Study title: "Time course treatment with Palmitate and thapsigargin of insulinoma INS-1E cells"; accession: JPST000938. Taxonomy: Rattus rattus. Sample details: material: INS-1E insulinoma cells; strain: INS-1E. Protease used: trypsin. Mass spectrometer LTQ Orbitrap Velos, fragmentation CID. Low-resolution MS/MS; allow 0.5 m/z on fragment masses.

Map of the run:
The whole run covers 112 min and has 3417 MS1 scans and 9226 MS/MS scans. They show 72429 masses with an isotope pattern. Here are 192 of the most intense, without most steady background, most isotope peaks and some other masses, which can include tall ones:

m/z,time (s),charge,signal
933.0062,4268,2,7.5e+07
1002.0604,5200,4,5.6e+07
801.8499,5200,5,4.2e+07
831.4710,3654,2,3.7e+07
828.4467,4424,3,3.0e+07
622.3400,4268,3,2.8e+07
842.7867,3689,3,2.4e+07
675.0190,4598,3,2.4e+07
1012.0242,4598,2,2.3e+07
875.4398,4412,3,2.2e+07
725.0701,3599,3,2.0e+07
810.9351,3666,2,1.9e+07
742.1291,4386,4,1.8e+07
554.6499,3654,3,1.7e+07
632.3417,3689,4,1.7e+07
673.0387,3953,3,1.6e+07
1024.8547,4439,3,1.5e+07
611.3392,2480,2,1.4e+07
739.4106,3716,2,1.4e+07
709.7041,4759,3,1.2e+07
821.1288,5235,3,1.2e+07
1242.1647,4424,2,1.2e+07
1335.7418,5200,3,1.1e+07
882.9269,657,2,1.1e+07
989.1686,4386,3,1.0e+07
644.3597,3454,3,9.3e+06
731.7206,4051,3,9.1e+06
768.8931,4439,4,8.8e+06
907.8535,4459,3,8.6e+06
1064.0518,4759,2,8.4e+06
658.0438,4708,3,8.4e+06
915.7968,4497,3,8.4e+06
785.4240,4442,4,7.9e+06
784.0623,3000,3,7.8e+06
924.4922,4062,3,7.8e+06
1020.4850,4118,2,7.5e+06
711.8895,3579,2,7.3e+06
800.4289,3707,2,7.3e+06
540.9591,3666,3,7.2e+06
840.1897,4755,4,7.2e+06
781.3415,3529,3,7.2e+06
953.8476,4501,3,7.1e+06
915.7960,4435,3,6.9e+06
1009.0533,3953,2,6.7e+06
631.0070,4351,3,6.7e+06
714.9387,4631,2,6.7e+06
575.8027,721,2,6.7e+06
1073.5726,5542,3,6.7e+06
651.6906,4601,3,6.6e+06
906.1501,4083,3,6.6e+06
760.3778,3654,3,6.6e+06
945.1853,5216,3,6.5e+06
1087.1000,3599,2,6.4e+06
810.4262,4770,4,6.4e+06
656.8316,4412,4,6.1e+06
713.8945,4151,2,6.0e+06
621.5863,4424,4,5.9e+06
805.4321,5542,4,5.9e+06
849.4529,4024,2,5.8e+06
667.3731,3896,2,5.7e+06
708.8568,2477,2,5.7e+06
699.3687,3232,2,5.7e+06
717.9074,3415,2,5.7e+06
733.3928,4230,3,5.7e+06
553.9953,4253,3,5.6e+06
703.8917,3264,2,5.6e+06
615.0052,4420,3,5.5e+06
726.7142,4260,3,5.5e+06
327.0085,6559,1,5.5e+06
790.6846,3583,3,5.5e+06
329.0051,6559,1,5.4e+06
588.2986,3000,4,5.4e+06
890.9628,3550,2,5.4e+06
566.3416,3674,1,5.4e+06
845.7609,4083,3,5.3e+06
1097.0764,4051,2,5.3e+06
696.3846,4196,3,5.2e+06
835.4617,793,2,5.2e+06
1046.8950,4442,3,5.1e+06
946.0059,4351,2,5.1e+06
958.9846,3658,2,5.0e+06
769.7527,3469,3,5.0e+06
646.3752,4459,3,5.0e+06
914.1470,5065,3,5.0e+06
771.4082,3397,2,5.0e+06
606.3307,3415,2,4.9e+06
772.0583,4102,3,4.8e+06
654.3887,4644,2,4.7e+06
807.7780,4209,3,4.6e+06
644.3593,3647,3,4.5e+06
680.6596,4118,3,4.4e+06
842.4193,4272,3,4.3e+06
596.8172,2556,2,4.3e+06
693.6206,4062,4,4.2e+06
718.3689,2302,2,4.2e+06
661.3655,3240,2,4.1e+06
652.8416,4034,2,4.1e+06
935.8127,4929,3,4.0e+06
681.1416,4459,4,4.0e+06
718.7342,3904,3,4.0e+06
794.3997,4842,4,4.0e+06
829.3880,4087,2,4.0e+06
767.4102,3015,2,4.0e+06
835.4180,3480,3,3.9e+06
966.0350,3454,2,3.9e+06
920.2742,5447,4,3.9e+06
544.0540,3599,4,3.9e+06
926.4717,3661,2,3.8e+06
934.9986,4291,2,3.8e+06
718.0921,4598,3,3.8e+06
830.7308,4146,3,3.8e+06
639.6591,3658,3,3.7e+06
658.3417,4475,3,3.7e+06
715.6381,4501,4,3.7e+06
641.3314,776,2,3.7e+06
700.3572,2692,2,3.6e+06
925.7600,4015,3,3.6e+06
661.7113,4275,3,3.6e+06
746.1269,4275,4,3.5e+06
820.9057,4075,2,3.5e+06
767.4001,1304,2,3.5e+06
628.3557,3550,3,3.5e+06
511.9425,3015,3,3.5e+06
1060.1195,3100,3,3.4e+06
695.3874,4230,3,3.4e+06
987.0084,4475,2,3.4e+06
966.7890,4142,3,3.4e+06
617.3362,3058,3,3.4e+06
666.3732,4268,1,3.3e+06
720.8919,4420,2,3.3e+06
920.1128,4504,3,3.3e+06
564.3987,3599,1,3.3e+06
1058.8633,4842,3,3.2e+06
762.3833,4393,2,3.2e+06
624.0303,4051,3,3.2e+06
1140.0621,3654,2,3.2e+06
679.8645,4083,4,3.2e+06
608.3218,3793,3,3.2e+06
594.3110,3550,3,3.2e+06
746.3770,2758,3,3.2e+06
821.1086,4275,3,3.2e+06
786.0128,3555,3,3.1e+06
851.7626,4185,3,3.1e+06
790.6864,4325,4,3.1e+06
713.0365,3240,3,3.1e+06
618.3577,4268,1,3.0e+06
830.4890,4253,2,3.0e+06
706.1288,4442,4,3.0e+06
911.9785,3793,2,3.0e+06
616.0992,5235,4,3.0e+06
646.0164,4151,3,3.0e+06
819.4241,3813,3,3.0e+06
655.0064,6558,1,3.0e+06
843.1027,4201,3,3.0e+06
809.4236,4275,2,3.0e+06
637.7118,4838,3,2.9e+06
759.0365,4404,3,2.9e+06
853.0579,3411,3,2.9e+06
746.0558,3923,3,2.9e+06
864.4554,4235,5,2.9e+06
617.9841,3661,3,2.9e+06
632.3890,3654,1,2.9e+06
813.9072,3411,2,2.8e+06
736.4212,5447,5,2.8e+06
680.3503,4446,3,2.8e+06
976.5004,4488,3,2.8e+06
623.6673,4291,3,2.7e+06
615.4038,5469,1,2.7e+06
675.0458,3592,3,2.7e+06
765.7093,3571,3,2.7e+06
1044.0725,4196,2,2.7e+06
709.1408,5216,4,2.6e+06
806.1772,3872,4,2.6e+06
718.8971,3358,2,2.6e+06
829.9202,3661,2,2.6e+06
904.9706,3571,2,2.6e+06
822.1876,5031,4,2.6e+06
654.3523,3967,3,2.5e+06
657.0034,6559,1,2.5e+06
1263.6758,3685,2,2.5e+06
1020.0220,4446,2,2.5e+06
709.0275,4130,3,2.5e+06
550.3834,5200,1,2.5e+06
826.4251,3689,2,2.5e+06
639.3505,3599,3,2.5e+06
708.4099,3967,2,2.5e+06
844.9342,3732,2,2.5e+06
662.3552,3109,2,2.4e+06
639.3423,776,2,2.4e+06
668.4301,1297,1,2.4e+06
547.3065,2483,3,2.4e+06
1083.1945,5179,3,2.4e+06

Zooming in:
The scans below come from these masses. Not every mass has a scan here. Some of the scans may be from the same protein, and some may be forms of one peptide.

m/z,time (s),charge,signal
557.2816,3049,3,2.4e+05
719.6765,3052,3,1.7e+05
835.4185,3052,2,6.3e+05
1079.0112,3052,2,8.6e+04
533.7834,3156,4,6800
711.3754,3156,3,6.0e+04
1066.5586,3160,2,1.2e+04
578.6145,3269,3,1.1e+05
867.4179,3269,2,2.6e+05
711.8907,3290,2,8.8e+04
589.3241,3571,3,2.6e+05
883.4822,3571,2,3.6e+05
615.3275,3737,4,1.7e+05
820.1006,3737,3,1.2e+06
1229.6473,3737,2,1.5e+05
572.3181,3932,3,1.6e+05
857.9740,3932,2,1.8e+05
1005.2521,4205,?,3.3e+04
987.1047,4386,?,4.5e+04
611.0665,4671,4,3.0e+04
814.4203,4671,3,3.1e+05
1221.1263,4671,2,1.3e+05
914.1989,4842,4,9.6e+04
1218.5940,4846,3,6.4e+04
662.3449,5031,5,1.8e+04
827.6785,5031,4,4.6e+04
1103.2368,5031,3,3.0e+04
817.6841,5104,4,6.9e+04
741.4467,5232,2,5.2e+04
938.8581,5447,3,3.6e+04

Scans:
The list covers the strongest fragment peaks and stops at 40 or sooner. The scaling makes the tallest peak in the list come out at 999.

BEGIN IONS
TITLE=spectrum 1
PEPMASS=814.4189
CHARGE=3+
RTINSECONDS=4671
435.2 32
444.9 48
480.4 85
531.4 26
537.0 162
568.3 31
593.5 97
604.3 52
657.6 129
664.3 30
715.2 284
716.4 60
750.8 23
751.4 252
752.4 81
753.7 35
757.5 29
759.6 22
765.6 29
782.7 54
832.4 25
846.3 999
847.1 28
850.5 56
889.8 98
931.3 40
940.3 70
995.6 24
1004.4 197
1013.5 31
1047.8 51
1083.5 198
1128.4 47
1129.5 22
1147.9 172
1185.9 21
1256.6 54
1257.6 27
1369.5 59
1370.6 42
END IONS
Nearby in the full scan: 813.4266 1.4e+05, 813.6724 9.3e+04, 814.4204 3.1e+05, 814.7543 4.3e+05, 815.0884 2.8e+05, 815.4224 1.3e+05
Hits:
1. (+304.21)-RAEVQALLQDYVSTQSAEE, 0.99
Labelled peaks:
mz,ion
435.2,y4
664.3,y6
751.4,y7
850.5,y8
1013.5,y9
1128.4,y10
1256.6,y11
1369.5,y12
444.9,b5(2+)
480.4,b6(2+)
537.0,b7(2+)
1185.9,b8
593.5,b8(2+)
657.6,b9(2+)
715.2,b10(2+)
846.3,b12(2+)
889.8,b13(2+)
940.3,b14(2+)
1004.4,b15(2+)
1047.8,b16(2+)
1083.5,b17(2+)
1147.9,b18(2+)
752.4,y7 13C
1129.5,y10 13C
1257.6,y11 13C
1370.6,y12 13C

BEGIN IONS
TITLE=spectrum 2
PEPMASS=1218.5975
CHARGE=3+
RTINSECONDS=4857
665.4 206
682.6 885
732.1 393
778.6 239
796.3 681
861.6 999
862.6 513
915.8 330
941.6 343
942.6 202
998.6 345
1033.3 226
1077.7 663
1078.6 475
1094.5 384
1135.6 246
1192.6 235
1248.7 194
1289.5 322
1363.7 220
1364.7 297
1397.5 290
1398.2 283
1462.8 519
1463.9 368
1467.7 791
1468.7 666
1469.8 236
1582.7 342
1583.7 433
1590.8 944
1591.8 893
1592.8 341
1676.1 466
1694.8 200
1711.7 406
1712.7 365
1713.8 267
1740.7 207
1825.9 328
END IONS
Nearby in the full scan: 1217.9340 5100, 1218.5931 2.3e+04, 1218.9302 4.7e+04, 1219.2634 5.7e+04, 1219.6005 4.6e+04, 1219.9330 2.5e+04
Hits:
1. (+304.21)-TVC(+57.02)IYGHLDVQPAALEDGW(+31.99)DSEPFTLVER, 0.85
Labelled peaks:
mz,ion
861.6,y7
1077.7,y9
1192.6,y10
1467.7,y12
1582.7,y13
1711.7,y14
665.4,b3
778.6,b4
941.6,b5
998.6,b6
1135.6,b7
1248.7,b8
1363.7,b9
682.6,b9(2+)
1462.8,b10
732.1,b10(2+)
1590.8,b11
796.3,b11(2+)
915.8,b14(2+)
1094.5,b17(2+)
1289.5,b20(2+)
1397.5,b22(2+)
1676.1,b27(2+)
1740.7,b28(2+)
1694.8,y14-NH3
862.6,y7 13C
942.6,b5 13C
1078.6,y9 13C
1463.9,b10 13C
1468.7,y12 13C
1591.8,b11 13C
1712.7,y14 13C

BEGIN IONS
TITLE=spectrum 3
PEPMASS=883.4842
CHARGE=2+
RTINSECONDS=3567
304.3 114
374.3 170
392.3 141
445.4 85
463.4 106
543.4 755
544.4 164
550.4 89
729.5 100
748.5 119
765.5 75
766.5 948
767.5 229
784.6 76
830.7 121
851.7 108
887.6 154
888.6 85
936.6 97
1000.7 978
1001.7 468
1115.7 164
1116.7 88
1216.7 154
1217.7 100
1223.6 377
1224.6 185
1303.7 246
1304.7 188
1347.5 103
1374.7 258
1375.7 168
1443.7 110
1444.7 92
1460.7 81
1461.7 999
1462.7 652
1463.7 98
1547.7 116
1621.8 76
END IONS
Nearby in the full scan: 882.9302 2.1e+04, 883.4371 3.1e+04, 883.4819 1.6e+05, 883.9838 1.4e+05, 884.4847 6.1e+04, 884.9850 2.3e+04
Hits:
1. (+304.21)-SASTDLGTADVVLGR, 0.99
Labelled peaks:
mz,ion
543.4,y5
729.5,y7
830.7,y8
887.6,y9
1000.7,y10
1115.7,y11
1216.7,y12
1303.7,y13
1374.7,y14
392.3,b1
463.4,b2
550.4,b3
766.5,b5
936.6,b7
1223.6,b10
445.4,b2-H2O
748.5,b5-H2O
544.4,y5 13C
767.5,b5 13C
888.6,y9 13C
1001.7,y10 13C
1116.7,y11 13C
1217.7,y12 13C
1224.6,b10 13C
1375.7,y14 13C

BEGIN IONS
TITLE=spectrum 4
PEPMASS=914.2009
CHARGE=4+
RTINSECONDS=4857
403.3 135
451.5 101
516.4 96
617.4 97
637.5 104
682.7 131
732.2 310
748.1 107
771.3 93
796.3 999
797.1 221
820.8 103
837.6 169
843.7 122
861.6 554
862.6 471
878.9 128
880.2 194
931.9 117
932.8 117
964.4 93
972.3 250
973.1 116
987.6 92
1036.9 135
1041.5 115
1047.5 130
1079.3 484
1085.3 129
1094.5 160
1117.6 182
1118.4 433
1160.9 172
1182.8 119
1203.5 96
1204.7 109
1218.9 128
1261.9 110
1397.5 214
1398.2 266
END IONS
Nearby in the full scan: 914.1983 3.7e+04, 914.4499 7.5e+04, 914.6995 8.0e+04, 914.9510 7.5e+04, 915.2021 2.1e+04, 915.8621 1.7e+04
Hits:
1. (+304.21)-TVC(+57.02)IYGHLDVQPAALEDGW(+31.99)DSEPFTLVER, 0.35
Labelled peaks:
mz,ion
403.3,y3
516.4,y4
617.4,y5
861.6,y7
1203.5,y21(2+)
682.7,b9(2+)
732.2,b10(2+)
796.3,b11(2+)
972.3,b15(2+)
1036.9,b16(2+)
1094.5,b17(2+)
1397.5,b22(2+)
1117.6,b7-H2O
1085.3,b17-H2O(2+)
637.5,a3
880.2,b13(2+) or y23-H2O(3+)

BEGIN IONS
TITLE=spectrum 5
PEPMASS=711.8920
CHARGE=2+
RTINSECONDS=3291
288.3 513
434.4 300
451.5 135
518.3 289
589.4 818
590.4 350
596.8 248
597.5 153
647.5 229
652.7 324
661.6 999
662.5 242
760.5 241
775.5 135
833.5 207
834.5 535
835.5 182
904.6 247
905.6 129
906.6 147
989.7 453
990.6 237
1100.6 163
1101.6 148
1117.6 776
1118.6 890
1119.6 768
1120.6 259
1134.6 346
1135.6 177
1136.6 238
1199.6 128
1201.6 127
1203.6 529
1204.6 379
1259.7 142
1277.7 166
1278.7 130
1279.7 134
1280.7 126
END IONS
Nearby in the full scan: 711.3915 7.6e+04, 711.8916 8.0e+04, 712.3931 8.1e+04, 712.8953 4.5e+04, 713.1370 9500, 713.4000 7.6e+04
Hits:
1. (+304.21)-EGVEDTLSLR, 0.90
Labelled peaks:
mz,ion
288.3,y2
589.4,y5
833.5,y7
989.7,y9
434.4,b1
834.5,b5
1117.6,b8-H2O
835.5,b5 13C
990.6,y9 13C

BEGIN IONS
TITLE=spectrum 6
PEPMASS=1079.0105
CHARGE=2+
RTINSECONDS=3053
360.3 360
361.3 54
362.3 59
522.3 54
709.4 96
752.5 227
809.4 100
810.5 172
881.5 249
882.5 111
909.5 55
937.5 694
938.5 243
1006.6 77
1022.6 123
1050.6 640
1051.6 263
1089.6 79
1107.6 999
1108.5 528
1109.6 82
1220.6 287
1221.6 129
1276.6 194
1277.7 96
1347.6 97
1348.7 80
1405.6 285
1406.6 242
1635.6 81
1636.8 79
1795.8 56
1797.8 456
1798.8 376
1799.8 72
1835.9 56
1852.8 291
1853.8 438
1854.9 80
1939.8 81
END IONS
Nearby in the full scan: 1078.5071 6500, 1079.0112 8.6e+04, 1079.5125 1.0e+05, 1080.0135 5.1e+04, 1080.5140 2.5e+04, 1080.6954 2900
Hits:
1. (+304.21)-GC(+57.02)TEGQLPEATFSDGQR, 0.99
Labelled peaks:
mz,ion
360.3,y3
709.4,y6
810.5,y7
881.5,y8
1107.6,y10
1220.6,y11
1348.7,y12
1405.6,y13
1635.6,y15
1795.8,y16
362.3,b1
522.3,b2
752.5,b4
809.4,b5
937.5,b6
1050.6,b7
1276.6,b9
1347.6,b10
1797.8,b14
1089.6,y10-H2O
909.5,a6
1022.6,a7
361.3,y3 13C
882.5,y8 13C
938.5,b6 13C
1051.6,b7 13C
1108.5,y10 13C
1221.6,y11 13C
1277.7,b9 13C
1406.6,y13 13C
1636.8,y15 13C
1798.8,b14 13C

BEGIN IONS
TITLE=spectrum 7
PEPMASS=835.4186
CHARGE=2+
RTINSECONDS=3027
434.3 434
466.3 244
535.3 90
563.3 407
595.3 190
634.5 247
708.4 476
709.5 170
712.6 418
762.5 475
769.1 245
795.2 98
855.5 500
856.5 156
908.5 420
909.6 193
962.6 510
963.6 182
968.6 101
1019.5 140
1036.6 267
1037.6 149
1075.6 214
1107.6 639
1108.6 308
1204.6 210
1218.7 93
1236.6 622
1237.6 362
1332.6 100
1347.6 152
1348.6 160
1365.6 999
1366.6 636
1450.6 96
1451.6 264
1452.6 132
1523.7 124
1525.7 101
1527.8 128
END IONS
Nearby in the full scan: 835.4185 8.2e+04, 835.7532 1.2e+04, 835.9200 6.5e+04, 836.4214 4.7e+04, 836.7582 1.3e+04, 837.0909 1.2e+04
Hits:
1. (+304.21)-EEAQAEIEQYR, 0.99
Labelled peaks:
mz,ion
466.3,y3
595.3,y4
708.4,y5
908.5,y7
1036.6,y8
1107.6,y9
1236.6,y10
434.3,b1
563.3,b2
634.5,b3
762.5,b4
962.6,b6
1075.6,b7
1204.6,b8
1332.6,b9
1019.5,y8-NH3
1218.7,y10-H2O
535.3,a2
709.5,y5 13C
909.6,y7 13C
963.6,b6 13C
1037.6,y8 13C
1108.6,y9 13C
1237.6,y10 13C

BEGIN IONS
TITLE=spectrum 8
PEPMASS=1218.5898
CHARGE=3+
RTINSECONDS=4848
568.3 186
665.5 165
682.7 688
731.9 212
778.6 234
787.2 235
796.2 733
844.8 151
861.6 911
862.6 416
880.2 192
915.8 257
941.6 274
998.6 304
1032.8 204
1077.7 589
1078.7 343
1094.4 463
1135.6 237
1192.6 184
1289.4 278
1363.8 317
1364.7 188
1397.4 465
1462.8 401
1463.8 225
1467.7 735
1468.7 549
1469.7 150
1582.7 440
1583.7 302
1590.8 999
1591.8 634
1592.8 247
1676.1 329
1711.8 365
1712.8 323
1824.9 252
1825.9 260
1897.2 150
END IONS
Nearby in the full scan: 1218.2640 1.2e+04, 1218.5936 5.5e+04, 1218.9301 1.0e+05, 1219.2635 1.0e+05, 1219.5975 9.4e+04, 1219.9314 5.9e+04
The same precursor as scan 2 and at about the same time. The peaks in common include scan 2's b22(2+), b27(2+), y7, y9, y10, y12, y13 and y14.
Hits:
1. (+304.21)-TVC(+57.02)IYGHLDVQPAALEDGW(+31.99)DSEPFTLVER, 0.85
Labelled peaks:
mz,ion
861.6,y7
1077.7,y9
1192.6,y10
1467.7,y12
1582.7,y13
1711.8,y14
1824.9,y15
1032.8,y18(2+)
665.5,b3
778.6,b4
941.6,b5
998.6,b6
1135.6,b7
568.3,b7(2+)
1363.8,b9
682.7,b9(2+)
1462.8,b10
731.9,b10(2+)
1590.8,b11
796.2,b11(2+)
844.8,b12(2+)
880.2,b13(2+)
915.8,b14(2+)
1094.4,b17(2+)
1289.4,b20(2+)
1397.4,b22(2+)
1676.1,b27(2+)
787.2,b11-H2O(2+)
862.6,y7 13C
1078.7,y9 13C
1364.7,b9 13C
1463.8,b10 13C
1468.7,y12 13C
1583.7,y13 13C
1591.8,b11 13C
1712.8,y14 13C
1825.9,y15 13C

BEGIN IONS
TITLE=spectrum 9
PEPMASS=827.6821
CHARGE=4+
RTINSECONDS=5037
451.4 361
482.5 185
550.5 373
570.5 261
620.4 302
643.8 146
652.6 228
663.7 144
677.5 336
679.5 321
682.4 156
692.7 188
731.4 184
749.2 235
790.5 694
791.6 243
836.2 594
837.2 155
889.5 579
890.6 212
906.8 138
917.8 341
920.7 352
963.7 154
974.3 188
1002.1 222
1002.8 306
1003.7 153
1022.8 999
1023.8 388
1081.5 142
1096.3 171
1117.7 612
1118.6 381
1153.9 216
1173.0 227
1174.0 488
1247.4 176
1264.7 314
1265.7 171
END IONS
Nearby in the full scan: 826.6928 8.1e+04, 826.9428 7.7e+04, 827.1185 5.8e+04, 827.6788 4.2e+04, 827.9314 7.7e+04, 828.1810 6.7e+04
Hits:
1. (+304.21)-AEDGIVLDFPLYPTFPQDFHEVK(+304.21) plus a sodium ion in place of a proton (+21.982 Da), site not determined, 0.90
Labelled peaks:
mz,ion
451.4,y1
550.5,y2
679.5,y3
963.7,y5
482.5,y5(2+)
663.7,y8(2+)
836.2,y11(2+)
917.8,y12(2+)
974.3,y13(2+)
1022.8,y14(2+)
682.4,y14(3+)
1096.3,y15(2+)
731.4,y15(3+)
1153.9,y16(2+)
620.4,b3
677.5,b4
790.5,b5
889.5,b6
1002.8,b7
1117.7,b8
1264.7,b9
1173.0,b18(2+)
791.6,b5 13C
890.6,b6 13C
1003.7,b7 13C
1118.6,b8 13C
1265.7,b9 13C

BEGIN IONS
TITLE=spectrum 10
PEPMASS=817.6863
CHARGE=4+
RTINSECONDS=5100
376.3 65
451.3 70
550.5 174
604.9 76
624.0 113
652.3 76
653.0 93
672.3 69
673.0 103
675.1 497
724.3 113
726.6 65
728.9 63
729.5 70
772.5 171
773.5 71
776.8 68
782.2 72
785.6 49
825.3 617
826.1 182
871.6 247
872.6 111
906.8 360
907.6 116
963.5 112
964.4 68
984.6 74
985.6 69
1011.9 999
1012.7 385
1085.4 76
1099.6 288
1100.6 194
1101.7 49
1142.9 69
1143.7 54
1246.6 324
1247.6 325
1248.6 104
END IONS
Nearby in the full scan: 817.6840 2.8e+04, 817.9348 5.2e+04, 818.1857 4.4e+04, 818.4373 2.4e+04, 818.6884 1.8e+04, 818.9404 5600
Hits:
1. (+304.21)-AED(-18.01)GIVLDFPLYPTFPQDFHEVK(+304.21), 0.55
2. (+304.21)-AE(-18.01)DGIVLDFPLYPTFPQDFHEVK(+304.21), 0.30
Positional isomers that this scan does not fully resolve.
Labelled peaks, assuming the first:
mz,ion
451.3,y1
550.5,y2
652.3,y8(2+)
776.8,y10(2+)
825.3,y11(2+)
906.8,y12(2+)
604.9,y12(3+)
1011.9,y14(2+)
675.1,y14(3+)
1085.4,y15(2+)
1142.9,y16(2+)
376.3,b1
772.5,b5
871.6,b6
984.6,b7
1099.6,b8
1246.6,b9
624.0,b9(2+)
728.9,b11(2+)
963.5,y5 or y13(2+)
773.5,b5 13C
872.6,b6 13C
1100.6,b8 13C

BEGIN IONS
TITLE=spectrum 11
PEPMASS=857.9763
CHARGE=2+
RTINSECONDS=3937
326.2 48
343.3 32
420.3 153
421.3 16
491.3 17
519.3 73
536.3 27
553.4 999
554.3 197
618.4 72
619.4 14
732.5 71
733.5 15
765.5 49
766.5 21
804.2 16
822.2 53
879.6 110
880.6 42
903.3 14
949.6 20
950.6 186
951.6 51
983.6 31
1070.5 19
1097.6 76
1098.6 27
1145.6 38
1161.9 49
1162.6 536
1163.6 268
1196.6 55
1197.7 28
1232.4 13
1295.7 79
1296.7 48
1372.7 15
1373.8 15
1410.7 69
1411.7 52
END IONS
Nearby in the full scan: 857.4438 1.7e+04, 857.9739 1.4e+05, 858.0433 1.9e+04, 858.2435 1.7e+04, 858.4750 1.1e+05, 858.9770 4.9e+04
Hits:
1. (+304.21)-DVVNFAPDPLPAR, 0.99
Labelled peaks:
mz,ion
343.3,y3
553.4,y5
765.5,y7
983.6,y9
1097.6,y10
1196.6,y11
1295.7,y12
420.3,b1
519.3,b2
618.4,b3
732.5,b4
879.6,b5
950.6,b6
1162.6,b8
1372.7,b10
326.2,y3-NH3
536.3,y5-NH3
1145.6,b8-NH3
491.3,a2
421.3,b1 13C
554.3,y5 13C
619.4,b3 13C
733.5,b4 13C
766.5,y7 13C
880.6,b5 13C
951.6,b6 13C
1098.6,y10 13C
1163.6,b8 13C
1197.7,y11 13C
1296.7,y12 13C
1373.8,b10 13C

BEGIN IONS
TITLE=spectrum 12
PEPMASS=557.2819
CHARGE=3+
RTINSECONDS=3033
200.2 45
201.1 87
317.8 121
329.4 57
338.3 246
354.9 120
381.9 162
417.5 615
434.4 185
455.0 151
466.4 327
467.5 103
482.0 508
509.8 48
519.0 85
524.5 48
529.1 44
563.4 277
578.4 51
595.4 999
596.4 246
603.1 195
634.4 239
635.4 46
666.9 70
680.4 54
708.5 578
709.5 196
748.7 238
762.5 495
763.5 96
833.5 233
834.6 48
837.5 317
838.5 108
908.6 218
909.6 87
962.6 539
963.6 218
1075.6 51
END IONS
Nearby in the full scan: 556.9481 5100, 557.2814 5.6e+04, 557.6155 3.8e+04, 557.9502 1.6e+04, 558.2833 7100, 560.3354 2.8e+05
Same neutral mass as scan 7, in a different charge state and at about the same time. The peaks in common include scan 7's b3, b4, b6, b7, y3, y4, y5 and y7.
Hits:
1. (+304.21)-EEAQAEIEQYR, 0.99
Labelled peaks:
mz,ion
338.3,y2
466.4,y3
595.4,y4
708.5,y5
354.9,y5(2+)
837.5,y6
908.6,y7
455.0,y7(2+)
519.0,y8(2+)
434.4,b1
563.4,b2
634.4,b3
317.8,b3(2+)
762.5,b4
381.9,b4(2+)
833.5,b5
417.5,b5(2+)
962.6,b6
482.0,b6(2+)
1075.6,b7
603.1,b8(2+)
666.9,b9(2+)
748.7,b10(2+)
578.4,y4-NH3
467.5,y3 13C
596.4,y4 13C
635.4,b3 13C
709.5,y5 13C
763.5,b4 13C
834.6,b5 13C
838.5,y6 13C
909.6,y7 13C
963.6,b6 13C

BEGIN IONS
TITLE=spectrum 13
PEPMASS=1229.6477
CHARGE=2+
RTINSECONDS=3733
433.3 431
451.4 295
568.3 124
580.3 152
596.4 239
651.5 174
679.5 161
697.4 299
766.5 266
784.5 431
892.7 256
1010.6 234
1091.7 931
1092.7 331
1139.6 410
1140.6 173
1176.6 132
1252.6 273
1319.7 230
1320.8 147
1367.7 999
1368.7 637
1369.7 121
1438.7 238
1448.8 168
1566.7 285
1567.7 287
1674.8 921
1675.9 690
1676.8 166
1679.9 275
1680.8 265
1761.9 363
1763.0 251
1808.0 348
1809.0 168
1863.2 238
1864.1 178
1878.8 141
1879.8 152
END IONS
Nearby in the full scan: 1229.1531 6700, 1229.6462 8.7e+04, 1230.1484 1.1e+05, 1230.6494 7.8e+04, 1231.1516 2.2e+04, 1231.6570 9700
Hits:
1. (+304.21)-QYTSPEEIDAQLQAEK(+304.21), 0.99
Labelled peaks:
mz,ion
451.4,y1
580.3,y2
651.5,y3
892.7,y5
1091.7,y7
1319.7,y9
1448.8,y10
1674.8,y12
1761.9,y13
1863.2,y14
433.3,b1
596.4,b2
697.4,b3
784.5,b4
1010.6,b6
1139.6,b7
1252.6,b8
1367.7,b9
1438.7,b10
1566.7,b11
1679.9,b12
1808.0,b13
1878.8,b14
679.5,b3-H2O
766.5,b4-H2O
568.3,a2
1092.7,y7 13C
1140.6,b7 13C
1320.8,y9 13C
1368.7,b9 13C
1567.7,b11 13C
1675.9,y12 13C
1680.8,b12 13C
1763.0,y13 13C
1809.0,b13 13C
1864.1,y14 13C
1879.8,b14 13C

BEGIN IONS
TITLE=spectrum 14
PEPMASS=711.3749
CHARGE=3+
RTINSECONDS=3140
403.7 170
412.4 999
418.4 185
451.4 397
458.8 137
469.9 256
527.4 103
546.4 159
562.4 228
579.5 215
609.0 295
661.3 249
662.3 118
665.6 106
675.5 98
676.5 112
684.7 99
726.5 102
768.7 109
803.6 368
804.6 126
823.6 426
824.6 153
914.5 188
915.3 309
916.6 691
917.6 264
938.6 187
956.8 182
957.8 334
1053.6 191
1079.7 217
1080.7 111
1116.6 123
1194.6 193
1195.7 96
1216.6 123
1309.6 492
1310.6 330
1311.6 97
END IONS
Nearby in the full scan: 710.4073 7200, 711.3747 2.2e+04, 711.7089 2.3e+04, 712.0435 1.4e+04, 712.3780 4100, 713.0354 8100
Hits:
1. (+304.21)-LQEQIYDDPM(+15.99)QK(+304.21), 0.99
Labelled peaks:
mz,ion
451.4,y1
579.5,y2
726.5,y3
823.6,y4
412.4,y4(2+)
938.6,y5
469.9,y5(2+)
1053.6,y6
527.4,y6(2+)
1216.6,y7
609.0,y7(2+)
665.6,y8(2+)
418.4,b1
546.4,b2
675.5,b3
803.6,b4
916.6,b5
1079.7,b6
1194.6,b7
1309.6,b8
562.4,y2-NH3
768.7,b10-H2O(2+)
804.6,b4 13C
824.6,y4 13C
917.6,b5 13C
1080.7,b6 13C
1195.7,b7 13C
1310.6,b8 13C

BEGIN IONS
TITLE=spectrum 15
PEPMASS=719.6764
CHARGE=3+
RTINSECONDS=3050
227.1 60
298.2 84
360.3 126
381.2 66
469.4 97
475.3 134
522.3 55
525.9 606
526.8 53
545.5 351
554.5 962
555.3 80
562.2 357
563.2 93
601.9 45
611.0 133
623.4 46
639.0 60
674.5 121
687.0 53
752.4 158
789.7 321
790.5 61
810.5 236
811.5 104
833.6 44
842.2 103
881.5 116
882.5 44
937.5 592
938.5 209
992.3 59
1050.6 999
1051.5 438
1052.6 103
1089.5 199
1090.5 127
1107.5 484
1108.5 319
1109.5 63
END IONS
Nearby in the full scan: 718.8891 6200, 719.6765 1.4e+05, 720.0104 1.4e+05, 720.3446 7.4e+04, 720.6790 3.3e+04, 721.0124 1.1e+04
Same neutral mass as scan 6, at another charge and at about the same time. Recurring here: scan 6's b2, b4, b6, b7, y3, y7, y8 and y10.
Hits:
1. (+304.21)-GC(+57.02)TEGQLPEATFSDGQR, 0.99
Labelled peaks:
mz,ion
360.3,y3
475.3,y4
562.2,y5
810.5,y7
881.5,y8
1107.5,y10
554.5,y10(2+)
611.0,y11(2+)
522.3,b2
623.4,b3
752.4,b4
937.5,b6
469.4,b6(2+)
1050.6,b7
525.9,b7(2+)
639.0,b9(2+)
674.5,b10(2+)
842.2,b13(2+)
992.3,b16(2+)
1089.5,y10-H2O
545.5,y10-H2O(2+)
601.9,y11-H2O(2+)
789.7,b12-H2O(2+)
563.2,y5 13C
811.5,y7 13C
882.5,y8 13C
938.5,b6 13C
1051.5,b7 13C
1090.5,y10-H2O 13C
1108.5,y10 13C

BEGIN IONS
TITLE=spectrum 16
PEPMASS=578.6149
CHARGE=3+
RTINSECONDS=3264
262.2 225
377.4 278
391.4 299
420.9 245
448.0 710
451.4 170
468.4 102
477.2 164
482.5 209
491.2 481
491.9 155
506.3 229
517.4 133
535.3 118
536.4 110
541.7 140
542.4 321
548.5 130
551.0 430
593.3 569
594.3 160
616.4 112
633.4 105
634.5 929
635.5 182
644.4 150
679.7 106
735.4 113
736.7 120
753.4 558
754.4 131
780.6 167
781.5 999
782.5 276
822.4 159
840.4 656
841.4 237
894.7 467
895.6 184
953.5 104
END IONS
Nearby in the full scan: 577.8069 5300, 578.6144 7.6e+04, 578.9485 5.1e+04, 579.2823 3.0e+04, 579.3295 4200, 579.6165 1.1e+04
Hits:
1. (+304.21)-ETVFLSC(+57.02)SEDSR, 0.99
Labelled peaks:
mz,ion
262.2,y2
506.3,y4
593.3,y5
753.4,y6
840.4,y7
420.9,y7(2+)
953.5,y8
477.2,y8(2+)
551.0,y9(2+)
535.3,b2
634.5,b3
781.5,b4
894.7,b5
448.0,b5(2+)
491.2,b6(2+)
679.7,b9(2+)
780.6,b11(2+)
735.4,y6-H2O
822.4,y7-H2O
468.4,y8-H2O(2+)
517.4,b2-H2O
616.4,b3-H2O
482.5,b6-H2O(2+)
377.4,y3 or y6(2+)
594.3,y5 13C
635.5,b3 13C
754.4,y6 13C
782.5,b4 13C
841.4,y7 13C
895.6,b5 13C

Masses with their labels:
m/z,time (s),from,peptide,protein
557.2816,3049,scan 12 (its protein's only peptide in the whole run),(+304.21)-EEAQAEIEQYR,Atp6v1g1 (rests on one peptide)
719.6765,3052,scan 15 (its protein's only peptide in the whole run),(+304.21)-GC(+57.02)TEGQLPEATFSDGQR,Wdr81 (rests on one peptide)
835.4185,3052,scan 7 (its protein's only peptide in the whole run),(+304.21)-EEAQAEIEQYR,Atp6v1g1 (rests on one peptide)
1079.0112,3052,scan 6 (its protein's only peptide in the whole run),(+304.21)-GC(+57.02)TEGQLPEATFSDGQR,Wdr81 (rests on one peptide)
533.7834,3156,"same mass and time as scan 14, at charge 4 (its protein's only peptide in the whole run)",(+304.21)-LQEQIYDDPM(+15.99)QK(+304.21),Pclo (rests on one peptide)
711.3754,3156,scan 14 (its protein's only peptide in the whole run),(+304.21)-LQEQIYDDPM(+15.99)QK(+304.21),Pclo (rests on one peptide)
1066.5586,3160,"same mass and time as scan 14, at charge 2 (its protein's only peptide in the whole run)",(+304.21)-LQEQIYDDPM(+15.99)QK(+304.21),Pclo (rests on one peptide)
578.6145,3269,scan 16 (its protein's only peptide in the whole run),(+304.21)-ETVFLSC(+57.02)SEDSR,Wdr77 (rests on one peptide)
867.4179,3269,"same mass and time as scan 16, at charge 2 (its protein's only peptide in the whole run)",(+304.21)-ETVFLSC(+57.02)SEDSR,Wdr77 (rests on one peptide)
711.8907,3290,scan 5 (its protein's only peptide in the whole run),(+304.21)-EGVEDTLSLR,Lrrfip2 (rests on one peptide)
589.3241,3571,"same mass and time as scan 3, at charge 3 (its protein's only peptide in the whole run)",(+304.21)-SASTDLGTADVVLGR,R3hdm2 (rests on one peptide)
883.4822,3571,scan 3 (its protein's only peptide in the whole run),(+304.21)-SASTDLGTADVVLGR,R3hdm2 (rests on one peptide)
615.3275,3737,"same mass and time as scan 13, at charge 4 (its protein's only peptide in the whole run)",(+304.21)-QYTSPEEIDAQLQAEK(+304.21),Pdap1 (rests on one peptide)
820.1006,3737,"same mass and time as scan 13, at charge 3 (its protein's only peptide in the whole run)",(+304.21)-QYTSPEEIDAQLQAEK(+304.21),Pdap1 (rests on one peptide)
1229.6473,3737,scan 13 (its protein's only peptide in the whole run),(+304.21)-QYTSPEEIDAQLQAEK(+304.21),Pdap1 (rests on one peptide)
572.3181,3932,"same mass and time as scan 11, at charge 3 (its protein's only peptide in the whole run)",(+304.21)-DVVNFAPDPLPAR,Engase (rests on one peptide)
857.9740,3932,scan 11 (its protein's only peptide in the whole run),(+304.21)-DVVNFAPDPLPAR,Engase (rests on one peptide)
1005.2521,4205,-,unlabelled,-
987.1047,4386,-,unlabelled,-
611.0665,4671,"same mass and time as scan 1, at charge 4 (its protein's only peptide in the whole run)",(+304.21)-RAEVQALLQDYVSTQSAEE,Aarsd1 (rests on one peptide)
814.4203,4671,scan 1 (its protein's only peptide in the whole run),(+304.21)-RAEVQALLQDYVSTQSAEE,Aarsd1 (rests on one peptide)
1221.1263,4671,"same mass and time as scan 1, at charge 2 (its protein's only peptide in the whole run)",(+304.21)-RAEVQALLQDYVSTQSAEE,Aarsd1 (rests on one peptide)
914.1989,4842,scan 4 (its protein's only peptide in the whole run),(+304.21)-TVC(+57.02)IYGHLDVQPAALEDGW(+31.99)DSEPFTLVER (only a guess),"Cndp2, if the peptide is right (rests on one peptide)"
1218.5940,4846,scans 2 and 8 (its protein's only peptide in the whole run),(+304.21)-TVC(+57.02)IYGHLDVQPAALEDGW(+31.99)DSEPFTLVER,Cndp2 (rests on one peptide)
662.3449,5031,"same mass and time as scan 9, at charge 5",(+304.21)-AEDGIVLDFPLYPTFPQDFHEVK(+304.21) + a sodium ion in place of a proton (+21.982 Da) (site open),Pbld
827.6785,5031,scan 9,(+304.21)-AEDGIVLDFPLYPTFPQDFHEVK(+304.21) with a sodium ion in place of a proton (+21.982 Da) (unlocalised),Pbld
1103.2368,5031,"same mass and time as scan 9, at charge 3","(+304.21)-AEDGIVLDFPLYPTFPQDFHEVK(+304.21) plus a sodium ion in place of a proton (+21.982 Da), site not determined",Pbld
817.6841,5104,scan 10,(+304.21)-AED(-18.01)GIVLDFPLYPTFPQDFHEVK(+304.21) (site uncertain),Pbld
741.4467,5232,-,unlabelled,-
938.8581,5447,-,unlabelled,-